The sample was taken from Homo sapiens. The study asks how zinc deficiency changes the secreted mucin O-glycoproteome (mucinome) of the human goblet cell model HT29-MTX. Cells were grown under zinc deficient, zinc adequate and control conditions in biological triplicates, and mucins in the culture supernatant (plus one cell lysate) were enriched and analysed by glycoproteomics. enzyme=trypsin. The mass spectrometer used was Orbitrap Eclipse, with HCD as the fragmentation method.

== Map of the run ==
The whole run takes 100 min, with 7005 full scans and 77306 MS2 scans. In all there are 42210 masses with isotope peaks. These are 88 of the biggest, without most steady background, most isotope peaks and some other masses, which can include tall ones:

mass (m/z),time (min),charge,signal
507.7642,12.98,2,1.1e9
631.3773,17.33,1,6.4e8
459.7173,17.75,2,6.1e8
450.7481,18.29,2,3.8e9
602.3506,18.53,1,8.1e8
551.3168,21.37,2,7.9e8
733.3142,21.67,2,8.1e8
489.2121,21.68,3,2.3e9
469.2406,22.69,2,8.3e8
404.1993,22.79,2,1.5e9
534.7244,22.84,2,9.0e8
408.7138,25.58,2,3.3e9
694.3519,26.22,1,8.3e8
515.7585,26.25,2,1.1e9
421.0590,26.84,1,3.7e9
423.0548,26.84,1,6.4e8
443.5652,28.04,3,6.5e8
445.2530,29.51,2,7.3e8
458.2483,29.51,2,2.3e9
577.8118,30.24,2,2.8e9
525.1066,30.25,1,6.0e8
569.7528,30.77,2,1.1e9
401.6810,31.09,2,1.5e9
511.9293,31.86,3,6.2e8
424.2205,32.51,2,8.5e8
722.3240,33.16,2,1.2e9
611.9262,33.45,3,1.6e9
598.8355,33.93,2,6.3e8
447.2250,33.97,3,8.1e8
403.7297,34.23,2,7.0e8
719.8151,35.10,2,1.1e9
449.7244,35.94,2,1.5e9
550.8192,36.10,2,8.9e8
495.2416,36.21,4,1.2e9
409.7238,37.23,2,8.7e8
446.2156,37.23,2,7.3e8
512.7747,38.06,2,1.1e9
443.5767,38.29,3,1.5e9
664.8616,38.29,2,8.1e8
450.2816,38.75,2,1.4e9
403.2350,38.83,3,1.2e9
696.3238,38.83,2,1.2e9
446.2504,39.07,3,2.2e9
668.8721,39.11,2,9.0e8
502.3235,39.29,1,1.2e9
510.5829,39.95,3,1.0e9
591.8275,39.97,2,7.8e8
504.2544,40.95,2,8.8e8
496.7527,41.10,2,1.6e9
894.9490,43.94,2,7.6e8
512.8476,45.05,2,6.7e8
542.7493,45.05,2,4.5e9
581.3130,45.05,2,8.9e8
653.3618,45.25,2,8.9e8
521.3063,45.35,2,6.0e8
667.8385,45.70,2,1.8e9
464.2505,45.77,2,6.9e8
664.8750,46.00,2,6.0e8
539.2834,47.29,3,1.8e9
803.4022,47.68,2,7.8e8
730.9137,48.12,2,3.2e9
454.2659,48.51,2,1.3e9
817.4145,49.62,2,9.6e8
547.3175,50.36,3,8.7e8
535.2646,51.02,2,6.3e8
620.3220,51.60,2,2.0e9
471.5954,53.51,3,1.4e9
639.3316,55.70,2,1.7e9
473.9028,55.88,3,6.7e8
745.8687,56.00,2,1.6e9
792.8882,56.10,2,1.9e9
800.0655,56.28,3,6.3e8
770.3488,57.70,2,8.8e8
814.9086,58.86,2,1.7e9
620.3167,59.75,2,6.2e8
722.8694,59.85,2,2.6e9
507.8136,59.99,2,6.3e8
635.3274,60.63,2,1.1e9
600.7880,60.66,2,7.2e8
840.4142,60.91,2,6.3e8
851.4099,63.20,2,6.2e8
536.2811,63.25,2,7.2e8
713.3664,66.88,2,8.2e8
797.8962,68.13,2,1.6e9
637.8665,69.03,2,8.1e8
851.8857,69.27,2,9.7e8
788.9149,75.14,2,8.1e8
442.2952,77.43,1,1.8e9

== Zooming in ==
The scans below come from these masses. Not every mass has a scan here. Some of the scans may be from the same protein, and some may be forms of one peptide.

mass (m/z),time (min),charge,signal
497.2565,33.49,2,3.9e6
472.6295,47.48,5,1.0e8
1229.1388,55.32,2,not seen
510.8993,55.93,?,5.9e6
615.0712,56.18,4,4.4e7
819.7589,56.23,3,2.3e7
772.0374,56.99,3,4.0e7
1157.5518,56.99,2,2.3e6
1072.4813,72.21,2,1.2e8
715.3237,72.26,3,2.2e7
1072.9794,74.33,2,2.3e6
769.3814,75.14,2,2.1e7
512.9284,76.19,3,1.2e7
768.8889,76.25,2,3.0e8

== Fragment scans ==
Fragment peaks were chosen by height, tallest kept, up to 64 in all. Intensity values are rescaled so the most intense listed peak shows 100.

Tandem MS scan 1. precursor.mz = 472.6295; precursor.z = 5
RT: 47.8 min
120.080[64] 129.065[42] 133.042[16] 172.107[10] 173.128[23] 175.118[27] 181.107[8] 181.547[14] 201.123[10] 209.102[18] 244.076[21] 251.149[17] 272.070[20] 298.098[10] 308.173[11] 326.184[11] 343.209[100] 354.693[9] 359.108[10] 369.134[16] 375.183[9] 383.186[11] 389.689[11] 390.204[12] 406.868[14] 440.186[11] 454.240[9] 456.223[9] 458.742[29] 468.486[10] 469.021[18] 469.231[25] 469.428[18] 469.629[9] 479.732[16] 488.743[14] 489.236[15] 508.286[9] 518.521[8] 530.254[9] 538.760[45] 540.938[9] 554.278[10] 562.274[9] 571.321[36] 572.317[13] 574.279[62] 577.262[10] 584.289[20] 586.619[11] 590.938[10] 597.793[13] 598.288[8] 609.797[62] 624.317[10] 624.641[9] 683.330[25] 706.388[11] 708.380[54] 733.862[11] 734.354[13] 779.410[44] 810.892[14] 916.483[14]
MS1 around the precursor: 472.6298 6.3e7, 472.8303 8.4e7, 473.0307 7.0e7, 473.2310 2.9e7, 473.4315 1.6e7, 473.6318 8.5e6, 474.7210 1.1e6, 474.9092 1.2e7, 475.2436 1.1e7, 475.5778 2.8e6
Matched peaks: F immonium at 120.080, C(cam) immonium at 133.042, y_3(2+) at 172.107, int SI-28 at 173.128, y_1 at 175.118, int SI at 201.123, int HA at 209.102, int LH at 251.149, b_2-17 at 272.070, int C[Carbamidomethyl]H at 298.098, int LHG at 308.173, y_3-17 at 326.184, y_3 at 343.209, y_6(2+) at 354.693, b_3-17 at 359.108, int AC[Carbamidomethyl]H at 369.134, y_10(3+) at 383.186, b_7-18(2+) at 389.689, y_7(2+) at 390.204, y_11(3+) at 406.868, y_4-18 at 454.240, y_8(2+) at 458.742, precursor-18(5+) at 469.021, precursor-17(5+) at 469.231, precursor-17(5+) 13C at 469.428, precursor-17(5+) 13C2 at 469.629, b_9-18(2+) at 488.743, b_9-17(2+) at 489.236, y_9(2+) at 538.760, y_15(3+) at 540.938, b_10-18(2+) at 562.274, y_5 at 571.321, y_10(2+) at 574.279, b_5-18 at 584.289, y_16(3+) at 586.619, b_11-18(2+) at 597.793, b_11-17(2+) at 598.288, y_11(2+) at 609.797, y_17(3+) at 624.317, y_12(2+) at 683.330, y_6 at 708.380, y_13(2+) at 733.862, y_7 at 779.410, y_15(2+) at 810.892, y_8 at 916.483
Call: QC[Carbamidomethyl]SILHGPTFAAC[Carbamidomethyl]HAHVEPAR (99%)
Source protein: Mucin-5AC (MUC5AC, P98088)

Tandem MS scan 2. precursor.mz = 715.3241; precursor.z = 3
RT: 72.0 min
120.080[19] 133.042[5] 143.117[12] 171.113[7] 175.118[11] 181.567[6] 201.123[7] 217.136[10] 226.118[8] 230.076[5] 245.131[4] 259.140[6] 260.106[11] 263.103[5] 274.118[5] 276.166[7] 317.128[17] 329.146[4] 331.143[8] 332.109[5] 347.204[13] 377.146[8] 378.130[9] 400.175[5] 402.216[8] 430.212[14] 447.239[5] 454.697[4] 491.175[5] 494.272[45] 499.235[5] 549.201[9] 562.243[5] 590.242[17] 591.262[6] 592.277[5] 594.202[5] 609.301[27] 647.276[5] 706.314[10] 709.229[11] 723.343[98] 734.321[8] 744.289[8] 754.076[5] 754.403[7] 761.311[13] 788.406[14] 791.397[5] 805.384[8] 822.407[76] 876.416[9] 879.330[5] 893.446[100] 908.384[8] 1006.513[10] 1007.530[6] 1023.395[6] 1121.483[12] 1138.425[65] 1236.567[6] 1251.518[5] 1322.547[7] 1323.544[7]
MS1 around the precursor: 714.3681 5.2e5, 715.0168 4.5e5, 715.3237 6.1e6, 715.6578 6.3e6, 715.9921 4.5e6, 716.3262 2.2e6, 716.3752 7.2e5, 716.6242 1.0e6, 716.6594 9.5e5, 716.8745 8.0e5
Matched peaks: F immonium at 120.080, C(cam) immonium at 133.042, int GL-28 at 143.117, int GL at 171.113, y_1 at 175.118, int ND at 230.076, y_2-17 at 259.140, b_2 at 260.106, int FD at 263.103, y_2 at 276.166, b_3 at 317.128, int VND at 329.146, int C[Carbamidomethyl]GL at 331.143, y_3 at 347.204, int NFD at 377.146, int FDD at 378.130, a_4 at 402.216, b_4 at 430.212, int C[Carbamidomethyl]GLC[Carbamidomethyl] at 491.175, y_4 at 494.272, b_5 at 590.242, y_5-17 at 592.277, y_5 at 609.301, b_6 at 647.276, y_6-17 at 706.314, y_6 at 723.343, b_7-17 at 744.289, b_7 at 761.311, y_7-17 at 805.384, y_7 at 822.407, y_8-17 at 876.416, y_8 at 893.446, b_8 at 908.384, y_9 at 1006.513, b_9 at 1023.395, b_10 at 1138.425, y_11 at 1236.567, b_11 at 1251.518, b_12 at 1322.547, b_12 13C at 1323.544
Call: VC[Carbamidomethyl]GLC[Carbamidomethyl]GNFDDIAVNDFATR (99%)
Source protein: Mucin-5AC (MUC5AC, P98088)

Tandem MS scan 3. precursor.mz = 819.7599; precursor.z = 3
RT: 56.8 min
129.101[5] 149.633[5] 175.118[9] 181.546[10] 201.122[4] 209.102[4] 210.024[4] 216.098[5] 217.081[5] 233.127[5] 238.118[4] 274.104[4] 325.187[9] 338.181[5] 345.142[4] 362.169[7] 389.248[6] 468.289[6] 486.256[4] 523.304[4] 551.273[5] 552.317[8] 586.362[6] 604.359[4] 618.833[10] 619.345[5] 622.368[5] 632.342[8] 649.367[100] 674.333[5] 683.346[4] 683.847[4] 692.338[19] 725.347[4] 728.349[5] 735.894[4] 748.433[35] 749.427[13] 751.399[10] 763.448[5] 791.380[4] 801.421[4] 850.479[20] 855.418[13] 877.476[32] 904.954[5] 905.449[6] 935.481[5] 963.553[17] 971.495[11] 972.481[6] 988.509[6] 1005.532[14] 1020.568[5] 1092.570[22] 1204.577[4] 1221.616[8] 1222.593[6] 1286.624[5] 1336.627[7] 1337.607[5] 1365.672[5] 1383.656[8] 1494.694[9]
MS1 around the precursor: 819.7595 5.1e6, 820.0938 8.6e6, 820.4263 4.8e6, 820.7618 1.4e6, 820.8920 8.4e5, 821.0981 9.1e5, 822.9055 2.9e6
Matched peaks: y_1 at 175.118, b_2 at 201.122, int SQ at 216.098, int TD at 217.081, int GTD at 274.104, y_5(2+) at 325.187, b_3 at 338.181, int ESQ at 345.142, int PYT at 362.169, y_3 at 389.248, b_5 at 523.304, y_4 at 552.317, b_6-18 at 604.359, b_12(2+) at 618.833, b_6 at 622.368, y_5-17 at 632.342, y_5 at 649.367, b_13(2+) at 683.346, b_13(2+) 13C at 683.847, y_6 at 748.433, b_7 at 751.399, b_8 at 850.479, b_16(2+) at 855.418, y_7 at 877.476, b_17(2+) at 904.954, b_17(2+) 13C at 905.449, b_9 at 963.553, y_8-17 at 988.509, y_8 at 1005.532, b_10 at 1020.568, y_9 at 1092.570, y_10-17 at 1204.577, y_10 at 1221.616, y_11 at 1336.627, y_13 at 1494.694
Call: LSHGKVEVIGTDESQEVPYTIR (99%)
Source protein: Mucin-5AC (MUC5AC, P98088)

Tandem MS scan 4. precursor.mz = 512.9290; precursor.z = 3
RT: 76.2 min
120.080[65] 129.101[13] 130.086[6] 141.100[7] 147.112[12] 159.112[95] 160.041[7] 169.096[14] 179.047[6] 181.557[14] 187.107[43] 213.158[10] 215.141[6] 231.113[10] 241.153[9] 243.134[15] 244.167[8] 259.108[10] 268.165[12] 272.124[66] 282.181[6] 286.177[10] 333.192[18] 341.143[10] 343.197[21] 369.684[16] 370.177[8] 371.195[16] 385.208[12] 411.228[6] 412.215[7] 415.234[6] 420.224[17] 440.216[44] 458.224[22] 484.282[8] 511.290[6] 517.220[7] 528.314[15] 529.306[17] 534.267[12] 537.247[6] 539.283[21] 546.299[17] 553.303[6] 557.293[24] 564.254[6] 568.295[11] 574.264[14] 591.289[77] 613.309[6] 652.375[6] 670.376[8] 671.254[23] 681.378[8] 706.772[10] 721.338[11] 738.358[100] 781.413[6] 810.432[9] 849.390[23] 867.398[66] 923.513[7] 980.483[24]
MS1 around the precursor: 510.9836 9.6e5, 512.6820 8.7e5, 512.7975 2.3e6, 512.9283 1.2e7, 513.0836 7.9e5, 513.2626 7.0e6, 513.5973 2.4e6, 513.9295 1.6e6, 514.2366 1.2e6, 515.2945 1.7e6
Matched peaks: F immonium at 120.080, y_1-18 at 129.101, y_1-17 at 130.086, y_1 at 147.112, a_2 at 159.112, b_2-18 at 169.096, b_2 at 187.107, int VL at 213.158, int LE-28 at 215.141, int LE at 243.134, b_3-18 at 268.165, int VGD at 272.124, b_3 at 286.177, y_2 at 333.192, b_4 at 343.197, y_6(2+) at 369.684, int VVGD at 371.195, int GDVL at 385.208, y_3 at 420.224, b_5-18 at 440.216, b_5 at 458.224, y_4 at 534.267, b_6-18 at 539.283, b_6 at 557.293, y_5-17 at 574.264, y_5 at 591.289, b_7 at 670.376, y_6 at 738.358, b_8-18 at 781.413, y_7-18 at 849.390, y_7 at 867.398, y_8 at 980.483
Call: SVVGDVLEFGNSWK (99%)
Source protein: Mucin-5AC (MUC5AC, P98088)

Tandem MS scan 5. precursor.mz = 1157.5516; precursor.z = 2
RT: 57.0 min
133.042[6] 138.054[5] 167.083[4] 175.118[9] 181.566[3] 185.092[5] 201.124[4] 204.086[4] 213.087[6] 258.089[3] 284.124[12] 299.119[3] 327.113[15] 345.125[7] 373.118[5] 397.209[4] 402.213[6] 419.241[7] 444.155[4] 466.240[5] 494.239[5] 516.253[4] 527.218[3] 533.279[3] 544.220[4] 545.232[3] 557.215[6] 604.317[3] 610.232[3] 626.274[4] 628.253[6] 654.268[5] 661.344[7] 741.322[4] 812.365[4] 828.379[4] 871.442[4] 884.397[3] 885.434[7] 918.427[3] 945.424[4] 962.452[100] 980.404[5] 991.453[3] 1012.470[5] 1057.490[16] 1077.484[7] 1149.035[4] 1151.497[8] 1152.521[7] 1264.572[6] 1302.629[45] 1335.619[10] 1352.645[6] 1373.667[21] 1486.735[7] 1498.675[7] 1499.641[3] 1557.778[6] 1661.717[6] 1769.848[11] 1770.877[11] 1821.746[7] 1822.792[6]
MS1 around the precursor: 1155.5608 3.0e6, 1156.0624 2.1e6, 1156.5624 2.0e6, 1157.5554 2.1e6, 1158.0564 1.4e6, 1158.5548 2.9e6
Matched peaks: C(cam) immonium at 133.042, int SP-18 at 167.083, y_1 at 175.118, int SP at 185.092, b_2 at 201.124, int PD at 213.087, int C[Carbamidomethyl]P at 258.089, int PDA at 284.124, int C[Carbamidomethyl]PD at 373.118, int PDAL at 397.209, y_3-17 at 402.213, y_3 at 419.241, int C[Carbamidomethyl]PDA at 444.155, y_4-17 at 516.253, b_5-18 at 527.218, y_4 at 533.279, int PC[Carbamidomethyl]TAN at 544.220, b_5 at 545.232, y_5 at 604.317, y_16(2+) at 885.434, y_8-17 at 945.424, y_8 at 962.452, b_10 at 1012.470, y_19(2+) at 1057.490, y_9 at 1077.484, precursor-17(2+) at 1149.035, y_11 at 1302.629, b_13-17 at 1335.619, b_13 at 1352.645, y_12 at 1373.667, y_13 at 1486.735, y_14 at 1557.778, y_16 at 1769.848
Call: LSPSC[Carbamidomethyl]PDALAPKDPC[Carbamidomethyl]TANPFR (99%)
Source protein: Mucin-5AC (MUC5AC, P98088) (or a close relative)

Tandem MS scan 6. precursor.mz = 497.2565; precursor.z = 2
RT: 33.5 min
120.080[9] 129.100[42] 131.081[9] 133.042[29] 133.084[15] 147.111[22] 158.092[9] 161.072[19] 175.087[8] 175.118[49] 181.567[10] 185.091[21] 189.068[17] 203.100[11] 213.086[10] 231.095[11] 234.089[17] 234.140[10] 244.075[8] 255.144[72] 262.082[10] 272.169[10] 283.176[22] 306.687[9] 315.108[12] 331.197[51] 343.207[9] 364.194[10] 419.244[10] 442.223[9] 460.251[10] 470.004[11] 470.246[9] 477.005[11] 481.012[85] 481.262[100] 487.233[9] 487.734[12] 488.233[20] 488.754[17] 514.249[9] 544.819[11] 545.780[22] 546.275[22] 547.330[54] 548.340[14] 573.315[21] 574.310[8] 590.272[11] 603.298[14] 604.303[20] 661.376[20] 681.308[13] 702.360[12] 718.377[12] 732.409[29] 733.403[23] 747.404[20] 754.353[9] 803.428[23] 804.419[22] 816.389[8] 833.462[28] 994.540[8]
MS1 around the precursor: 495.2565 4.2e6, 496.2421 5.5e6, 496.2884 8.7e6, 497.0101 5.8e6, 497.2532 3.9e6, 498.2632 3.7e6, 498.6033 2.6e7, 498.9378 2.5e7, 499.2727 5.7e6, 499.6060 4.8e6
Matched peaks: F immonium at 120.080, y_1-18 at 129.100, a_1 at 133.042, y_1 at 147.111, a_2 at 234.089, b_2-18 at 244.075, b_2 at 262.082, b_3-18 at 315.108, y_5(2+) at 331.197, precursor-18(2+) at 488.233, y_4 at 547.330, y_5 at 661.376, y_6 at 732.409, y_7 at 833.462
Call: C[Carbamidomethyl]TANPFRK (90%)
Source protein: Mucin-5AC (MUC5AC, P98088) (or a close relative)

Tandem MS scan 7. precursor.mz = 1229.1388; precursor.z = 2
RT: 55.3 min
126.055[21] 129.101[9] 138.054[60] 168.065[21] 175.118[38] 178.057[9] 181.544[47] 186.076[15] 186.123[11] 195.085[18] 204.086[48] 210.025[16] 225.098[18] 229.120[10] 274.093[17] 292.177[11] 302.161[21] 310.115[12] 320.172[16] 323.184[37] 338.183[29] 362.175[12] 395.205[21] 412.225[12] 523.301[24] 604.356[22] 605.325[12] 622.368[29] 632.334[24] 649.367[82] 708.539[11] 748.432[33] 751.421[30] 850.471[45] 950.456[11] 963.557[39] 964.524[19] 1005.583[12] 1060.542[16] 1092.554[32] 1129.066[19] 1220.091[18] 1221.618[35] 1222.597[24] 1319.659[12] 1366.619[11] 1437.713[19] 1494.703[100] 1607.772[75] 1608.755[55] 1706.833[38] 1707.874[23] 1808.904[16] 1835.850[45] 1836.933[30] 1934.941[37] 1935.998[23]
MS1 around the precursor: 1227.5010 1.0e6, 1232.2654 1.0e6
Same neutral mass as scan 3, in a different charge state, but 2 min earlier. The peaks in common include that scan's b_8, b_9, y_1, y_5, y_6, y_9, y_10 and y_13.
Matched peaks: y_1 at 175.118, int GK at 186.123, int HG at 195.085, int SH at 225.098, b_3-18 at 320.172, int HGK at 323.184, b_3 at 338.183, b_4 at 395.205, b_5 at 523.301, b_6-18 at 604.356, b_6 at 622.368, y_5-17 at 632.334, y_5 at 649.367, y_6 at 748.432, b_7 at 751.421, b_8 at 850.471, b_9 at 963.557, y_19(2+) at 1060.542, y_9 at 1092.554, y_20(2+) at 1129.066, y_10 at 1221.618, y_12 at 1437.713, y_13 at 1494.703, y_14 at 1607.772, y_15 at 1706.833, b_17 at 1808.904, y_17 at 1934.941
Call: LSHGKVEVIGTDESQEVPYTIR (99%)
Source protein: Mucin-5AC (MUC5AC, P98088)

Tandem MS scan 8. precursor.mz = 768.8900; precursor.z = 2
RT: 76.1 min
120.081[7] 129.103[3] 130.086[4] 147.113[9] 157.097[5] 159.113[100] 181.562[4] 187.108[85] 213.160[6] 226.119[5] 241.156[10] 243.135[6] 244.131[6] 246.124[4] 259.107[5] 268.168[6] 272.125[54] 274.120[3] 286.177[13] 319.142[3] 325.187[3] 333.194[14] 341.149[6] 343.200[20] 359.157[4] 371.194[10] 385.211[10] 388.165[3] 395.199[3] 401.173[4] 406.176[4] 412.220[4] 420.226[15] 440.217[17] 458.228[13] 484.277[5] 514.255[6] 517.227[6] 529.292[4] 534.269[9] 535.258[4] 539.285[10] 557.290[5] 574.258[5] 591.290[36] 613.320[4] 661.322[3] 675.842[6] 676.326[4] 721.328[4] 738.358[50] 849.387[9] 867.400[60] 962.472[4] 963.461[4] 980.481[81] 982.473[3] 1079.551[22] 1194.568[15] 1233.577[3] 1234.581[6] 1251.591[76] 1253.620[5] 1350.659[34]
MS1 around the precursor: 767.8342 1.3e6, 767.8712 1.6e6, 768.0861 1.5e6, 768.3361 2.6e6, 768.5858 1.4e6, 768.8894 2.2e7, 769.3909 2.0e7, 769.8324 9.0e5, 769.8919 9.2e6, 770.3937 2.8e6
The same neutral mass as scan 4, in a different charge state and at about the same time. Shared peaks include that scan's y_1, y_2, y_3, y_4, y_5, y_6, y_7 and y_8.
Matched peaks: F immonium at 120.081, y_1-18 at 129.103, y_1-17 at 130.086, y_1 at 147.113, int VG at 157.097, a_2 at 159.113, b_2 at 187.108, int VL at 213.160, int LE at 243.135, int SW-28 at 246.124, b_3-18 at 268.168, int VGD at 272.125, int SW at 274.120, b_3 at 286.177, int FGN at 319.142, b_4-18 at 325.187, y_2 at 333.194, b_4 at 343.200, int VVGD at 371.194, int GDVL at 385.211, int NSW at 388.165, int FGNS at 406.176, y_3 at 420.226, b_5-18 at 440.217, b_5 at 458.228, y_4 at 534.269, b_6-18 at 539.285, b_6 at 557.290, y_5-17 at 574.258, y_5 at 591.290, y_12(2+) at 675.842, y_6-17 at 721.328, y_6 at 738.358, y_7-18 at 849.387, y_7 at 867.400, y_8-18 at 962.472, y_8-17 at 963.461, y_8 at 980.481, y_9 at 1079.551, y_10 at 1194.568, y_11-18 at 1233.577, y_11-17 at 1234.581, y_11 at 1251.591, y_12 at 1350.659
Call: SVVGDVLEFGNSWK (99%)
Source protein: Mucin-5AC (MUC5AC, P98088)

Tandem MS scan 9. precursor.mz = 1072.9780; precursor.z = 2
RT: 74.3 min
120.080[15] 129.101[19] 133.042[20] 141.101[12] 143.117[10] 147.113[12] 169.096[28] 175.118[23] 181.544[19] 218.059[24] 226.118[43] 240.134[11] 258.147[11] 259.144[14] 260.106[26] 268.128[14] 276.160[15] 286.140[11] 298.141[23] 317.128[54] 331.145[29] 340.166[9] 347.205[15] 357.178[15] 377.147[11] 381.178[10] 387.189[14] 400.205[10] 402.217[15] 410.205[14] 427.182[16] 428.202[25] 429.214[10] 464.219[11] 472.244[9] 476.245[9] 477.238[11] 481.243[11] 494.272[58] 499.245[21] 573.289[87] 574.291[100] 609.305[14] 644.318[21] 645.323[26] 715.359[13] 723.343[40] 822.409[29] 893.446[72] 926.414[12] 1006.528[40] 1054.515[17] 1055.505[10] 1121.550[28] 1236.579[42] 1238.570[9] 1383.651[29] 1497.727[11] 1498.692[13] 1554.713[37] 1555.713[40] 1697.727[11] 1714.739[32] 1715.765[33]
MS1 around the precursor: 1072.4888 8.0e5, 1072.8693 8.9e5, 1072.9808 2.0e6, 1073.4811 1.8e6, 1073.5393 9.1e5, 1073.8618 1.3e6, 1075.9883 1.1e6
Matched peaks: F immonium at 120.080, C(cam) immonium at 133.042, y_1 at 175.118, int C[Carbamidomethyl]G at 218.059, y_2-17 at 259.144, b_2 at 260.106, b_3 at 317.128, int C[Carbamidomethyl]GL at 331.145, y_3 at 347.205, int NFD at 377.147, y_4-17 at 477.238, y_4 at 494.272, y_5 at 609.305, y_6 at 723.343, y_7 at 822.409, y_8 at 893.446, y_9 at 1006.528, y_10 at 1121.550, y_11 at 1236.579, y_12 at 1383.651, y_14 at 1554.713, y_14 13C at 1555.713, y_15-17 at 1697.727, y_15 at 1714.739
Call: VC[Carbamidomethyl]GLC[Carbamidomethyl]GNFDDIAVNDFATR selected as M+1 (85%)
Source protein: Mucin-5AC (MUC5AC, P98088)

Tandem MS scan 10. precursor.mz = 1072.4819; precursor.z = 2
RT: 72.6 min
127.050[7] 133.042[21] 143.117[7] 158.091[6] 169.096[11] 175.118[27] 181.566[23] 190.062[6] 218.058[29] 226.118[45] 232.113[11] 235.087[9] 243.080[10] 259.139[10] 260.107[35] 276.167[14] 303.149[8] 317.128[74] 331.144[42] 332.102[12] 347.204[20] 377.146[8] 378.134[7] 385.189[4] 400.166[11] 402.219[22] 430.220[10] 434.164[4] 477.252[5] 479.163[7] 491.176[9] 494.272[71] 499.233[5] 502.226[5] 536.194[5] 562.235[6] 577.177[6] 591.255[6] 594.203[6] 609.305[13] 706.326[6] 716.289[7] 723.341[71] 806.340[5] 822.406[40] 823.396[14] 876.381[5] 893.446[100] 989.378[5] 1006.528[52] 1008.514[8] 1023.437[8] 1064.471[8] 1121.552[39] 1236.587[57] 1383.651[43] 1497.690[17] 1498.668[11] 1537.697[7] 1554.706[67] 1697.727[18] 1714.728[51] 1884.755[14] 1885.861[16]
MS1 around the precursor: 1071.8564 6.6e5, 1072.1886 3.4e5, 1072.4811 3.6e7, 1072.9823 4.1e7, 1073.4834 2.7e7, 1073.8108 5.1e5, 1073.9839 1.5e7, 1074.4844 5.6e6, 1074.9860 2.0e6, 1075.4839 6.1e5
Same neutral mass as scan 2, in a different charge state. The peaks in common include that scan's y_3, y_4, y_5, y_6, y_7, y_8, y_9 and y_11.
Matched peaks: C(cam) immonium at 133.042, y_1-17 at 158.091, y_1 at 175.118, int C[Carbamidomethyl]G at 218.058, a_2 at 232.113, y_2-17 at 259.139, b_2 at 260.107, y_2 at 276.167, b_3 at 317.128, int C[Carbamidomethyl]GL at 331.144, int C[Carbamidomethyl]GN at 332.102, y_3 at 347.204, int NFD at 377.146, int GNFD at 434.164, y_4-17 at 477.252, int C[Carbamidomethyl]GLC[Carbamidomethyl] at 491.176, y_4 at 494.272, y_5 at 609.305, y_6-17 at 706.326, y_6 at 723.341, y_7 at 822.406, y_8 at 893.446, y_9 at 1006.528, y_10 at 1121.552, y_11 at 1236.587, y_12 at 1383.651, y_13 at 1497.690, y_14-17 at 1537.697, y_14 at 1554.706, y_15-17 at 1697.727, y_15 at 1714.728
Call: VC[Carbamidomethyl]GLC[Carbamidomethyl]GNFDDIAVNDFATR (99%)
Source protein: Mucin-5AC (MUC5AC, P98088)

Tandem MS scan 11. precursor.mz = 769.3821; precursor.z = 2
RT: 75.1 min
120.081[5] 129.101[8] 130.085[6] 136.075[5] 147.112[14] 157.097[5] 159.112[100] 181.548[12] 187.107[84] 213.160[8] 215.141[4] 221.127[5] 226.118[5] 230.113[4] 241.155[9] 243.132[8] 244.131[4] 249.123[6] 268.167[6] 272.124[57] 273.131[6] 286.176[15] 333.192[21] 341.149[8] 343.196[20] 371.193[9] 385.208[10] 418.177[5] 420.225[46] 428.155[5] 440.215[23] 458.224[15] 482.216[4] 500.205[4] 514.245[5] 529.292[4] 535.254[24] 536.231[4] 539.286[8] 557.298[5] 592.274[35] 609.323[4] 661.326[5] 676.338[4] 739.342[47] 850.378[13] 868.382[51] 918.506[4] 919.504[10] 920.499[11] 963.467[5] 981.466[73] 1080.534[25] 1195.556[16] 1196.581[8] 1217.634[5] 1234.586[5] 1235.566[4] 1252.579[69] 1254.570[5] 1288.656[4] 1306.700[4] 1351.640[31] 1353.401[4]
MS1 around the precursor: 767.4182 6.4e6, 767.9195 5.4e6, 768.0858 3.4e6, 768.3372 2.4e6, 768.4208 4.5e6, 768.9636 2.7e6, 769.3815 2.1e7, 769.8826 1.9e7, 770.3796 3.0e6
Against scan 8, this peptide measures about 0.98 Da heavier. The peaks in common include that scan's b_2, b_3, b_4, b_5, b_6, y_1, y_2 and y_3. Moved by the same mass: that scan's y_4 to 535.254, y_5 to 592.274, y_6 to 739.342, y_7 to 868.382, y_8 to 981.466.
Matched peaks: F immonium at 120.081, y_1-18 at 129.101, y_1-17 at 130.085, y_1 at 147.112, int VG at 157.097, a_2 at 159.112, b_2 at 187.107, int VL at 213.160, int LE at 243.132, b_3-18 at 268.167, int VGD at 272.124, b_3 at 286.176, y_2 at 333.192, b_4 at 343.196, int VVGD at 371.193, int GDVL at 385.208, y_3 at 420.225, b_5-18 at 440.215, b_5 at 458.224, y_4 at 535.254, b_6-18 at 539.286, b_6 at 557.298, y_5 at 592.274, y_12(2+) at 676.338, y_6 at 739.342, y_7-18 at 850.378, y_7 at 868.382, y_8-18 at 963.467, y_8 at 981.466, y_9 at 1080.534, y_10 at 1195.556, y_11-18 at 1234.586, y_11-17 at 1235.566, y_11 at 1252.579, y_12 at 1351.640
Call: SVVGDVLEFGN[Deamidated]SWK (99%)
Source protein: Mucin-5AC (MUC5AC, P98088)

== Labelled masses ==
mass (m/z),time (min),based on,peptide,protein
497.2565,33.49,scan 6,C[Carbamidomethyl]TANPFRK,MUC5AC (or a close relative)
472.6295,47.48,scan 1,QC[Carbamidomethyl]SILHGPTFAAC[Carbamidomethyl]HAHVEPAR,MUC5AC
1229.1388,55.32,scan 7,LSHGKVEVIGTDESQEVPYTIR,MUC5AC
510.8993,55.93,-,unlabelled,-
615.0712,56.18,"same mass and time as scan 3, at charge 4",LSHGKVEVIGTDESQEVPYTIR,MUC5AC
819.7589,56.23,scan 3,LSHGKVEVIGTDESQEVPYTIR,MUC5AC
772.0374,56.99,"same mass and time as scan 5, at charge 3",LSPSC[Carbamidomethyl]PDALAPKDPC[Carbamidomethyl]TANPFR,MUC5AC (or a close relative)
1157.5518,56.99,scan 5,LSPSC[Carbamidomethyl]PDALAPKDPC[Carbamidomethyl]TANPFR,MUC5AC (or a close relative)
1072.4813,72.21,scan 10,VC[Carbamidomethyl]GLC[Carbamidomethyl]GNFDDIAVNDFATR,MUC5AC
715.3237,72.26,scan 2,VC[Carbamidomethyl]GLC[Carbamidomethyl]GNFDDIAVNDFATR,MUC5AC
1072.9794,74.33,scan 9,VC[Carbamidomethyl]GLC[Carbamidomethyl]GNFDDIAVNDFATR selected as M+1,MUC5AC
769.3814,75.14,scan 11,SVVGDVLEFGN[Deamidated]SWK,MUC5AC
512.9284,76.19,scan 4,SVVGDVLEFGNSWK,MUC5AC
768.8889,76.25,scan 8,SVVGDVLEFGNSWK,MUC5AC

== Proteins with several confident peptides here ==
- Scans 1, 2, 3, 4, 5, 6, 7, 8, 9, 10 and 11: 6 peptides of Mucin-5AC (MUC5AC, P98088). These scans cover residues 975-996, 1032-1050, 1053-1088 and 1094-1114 of its 5654 residues. 2 of the peptides could also come from a close relative.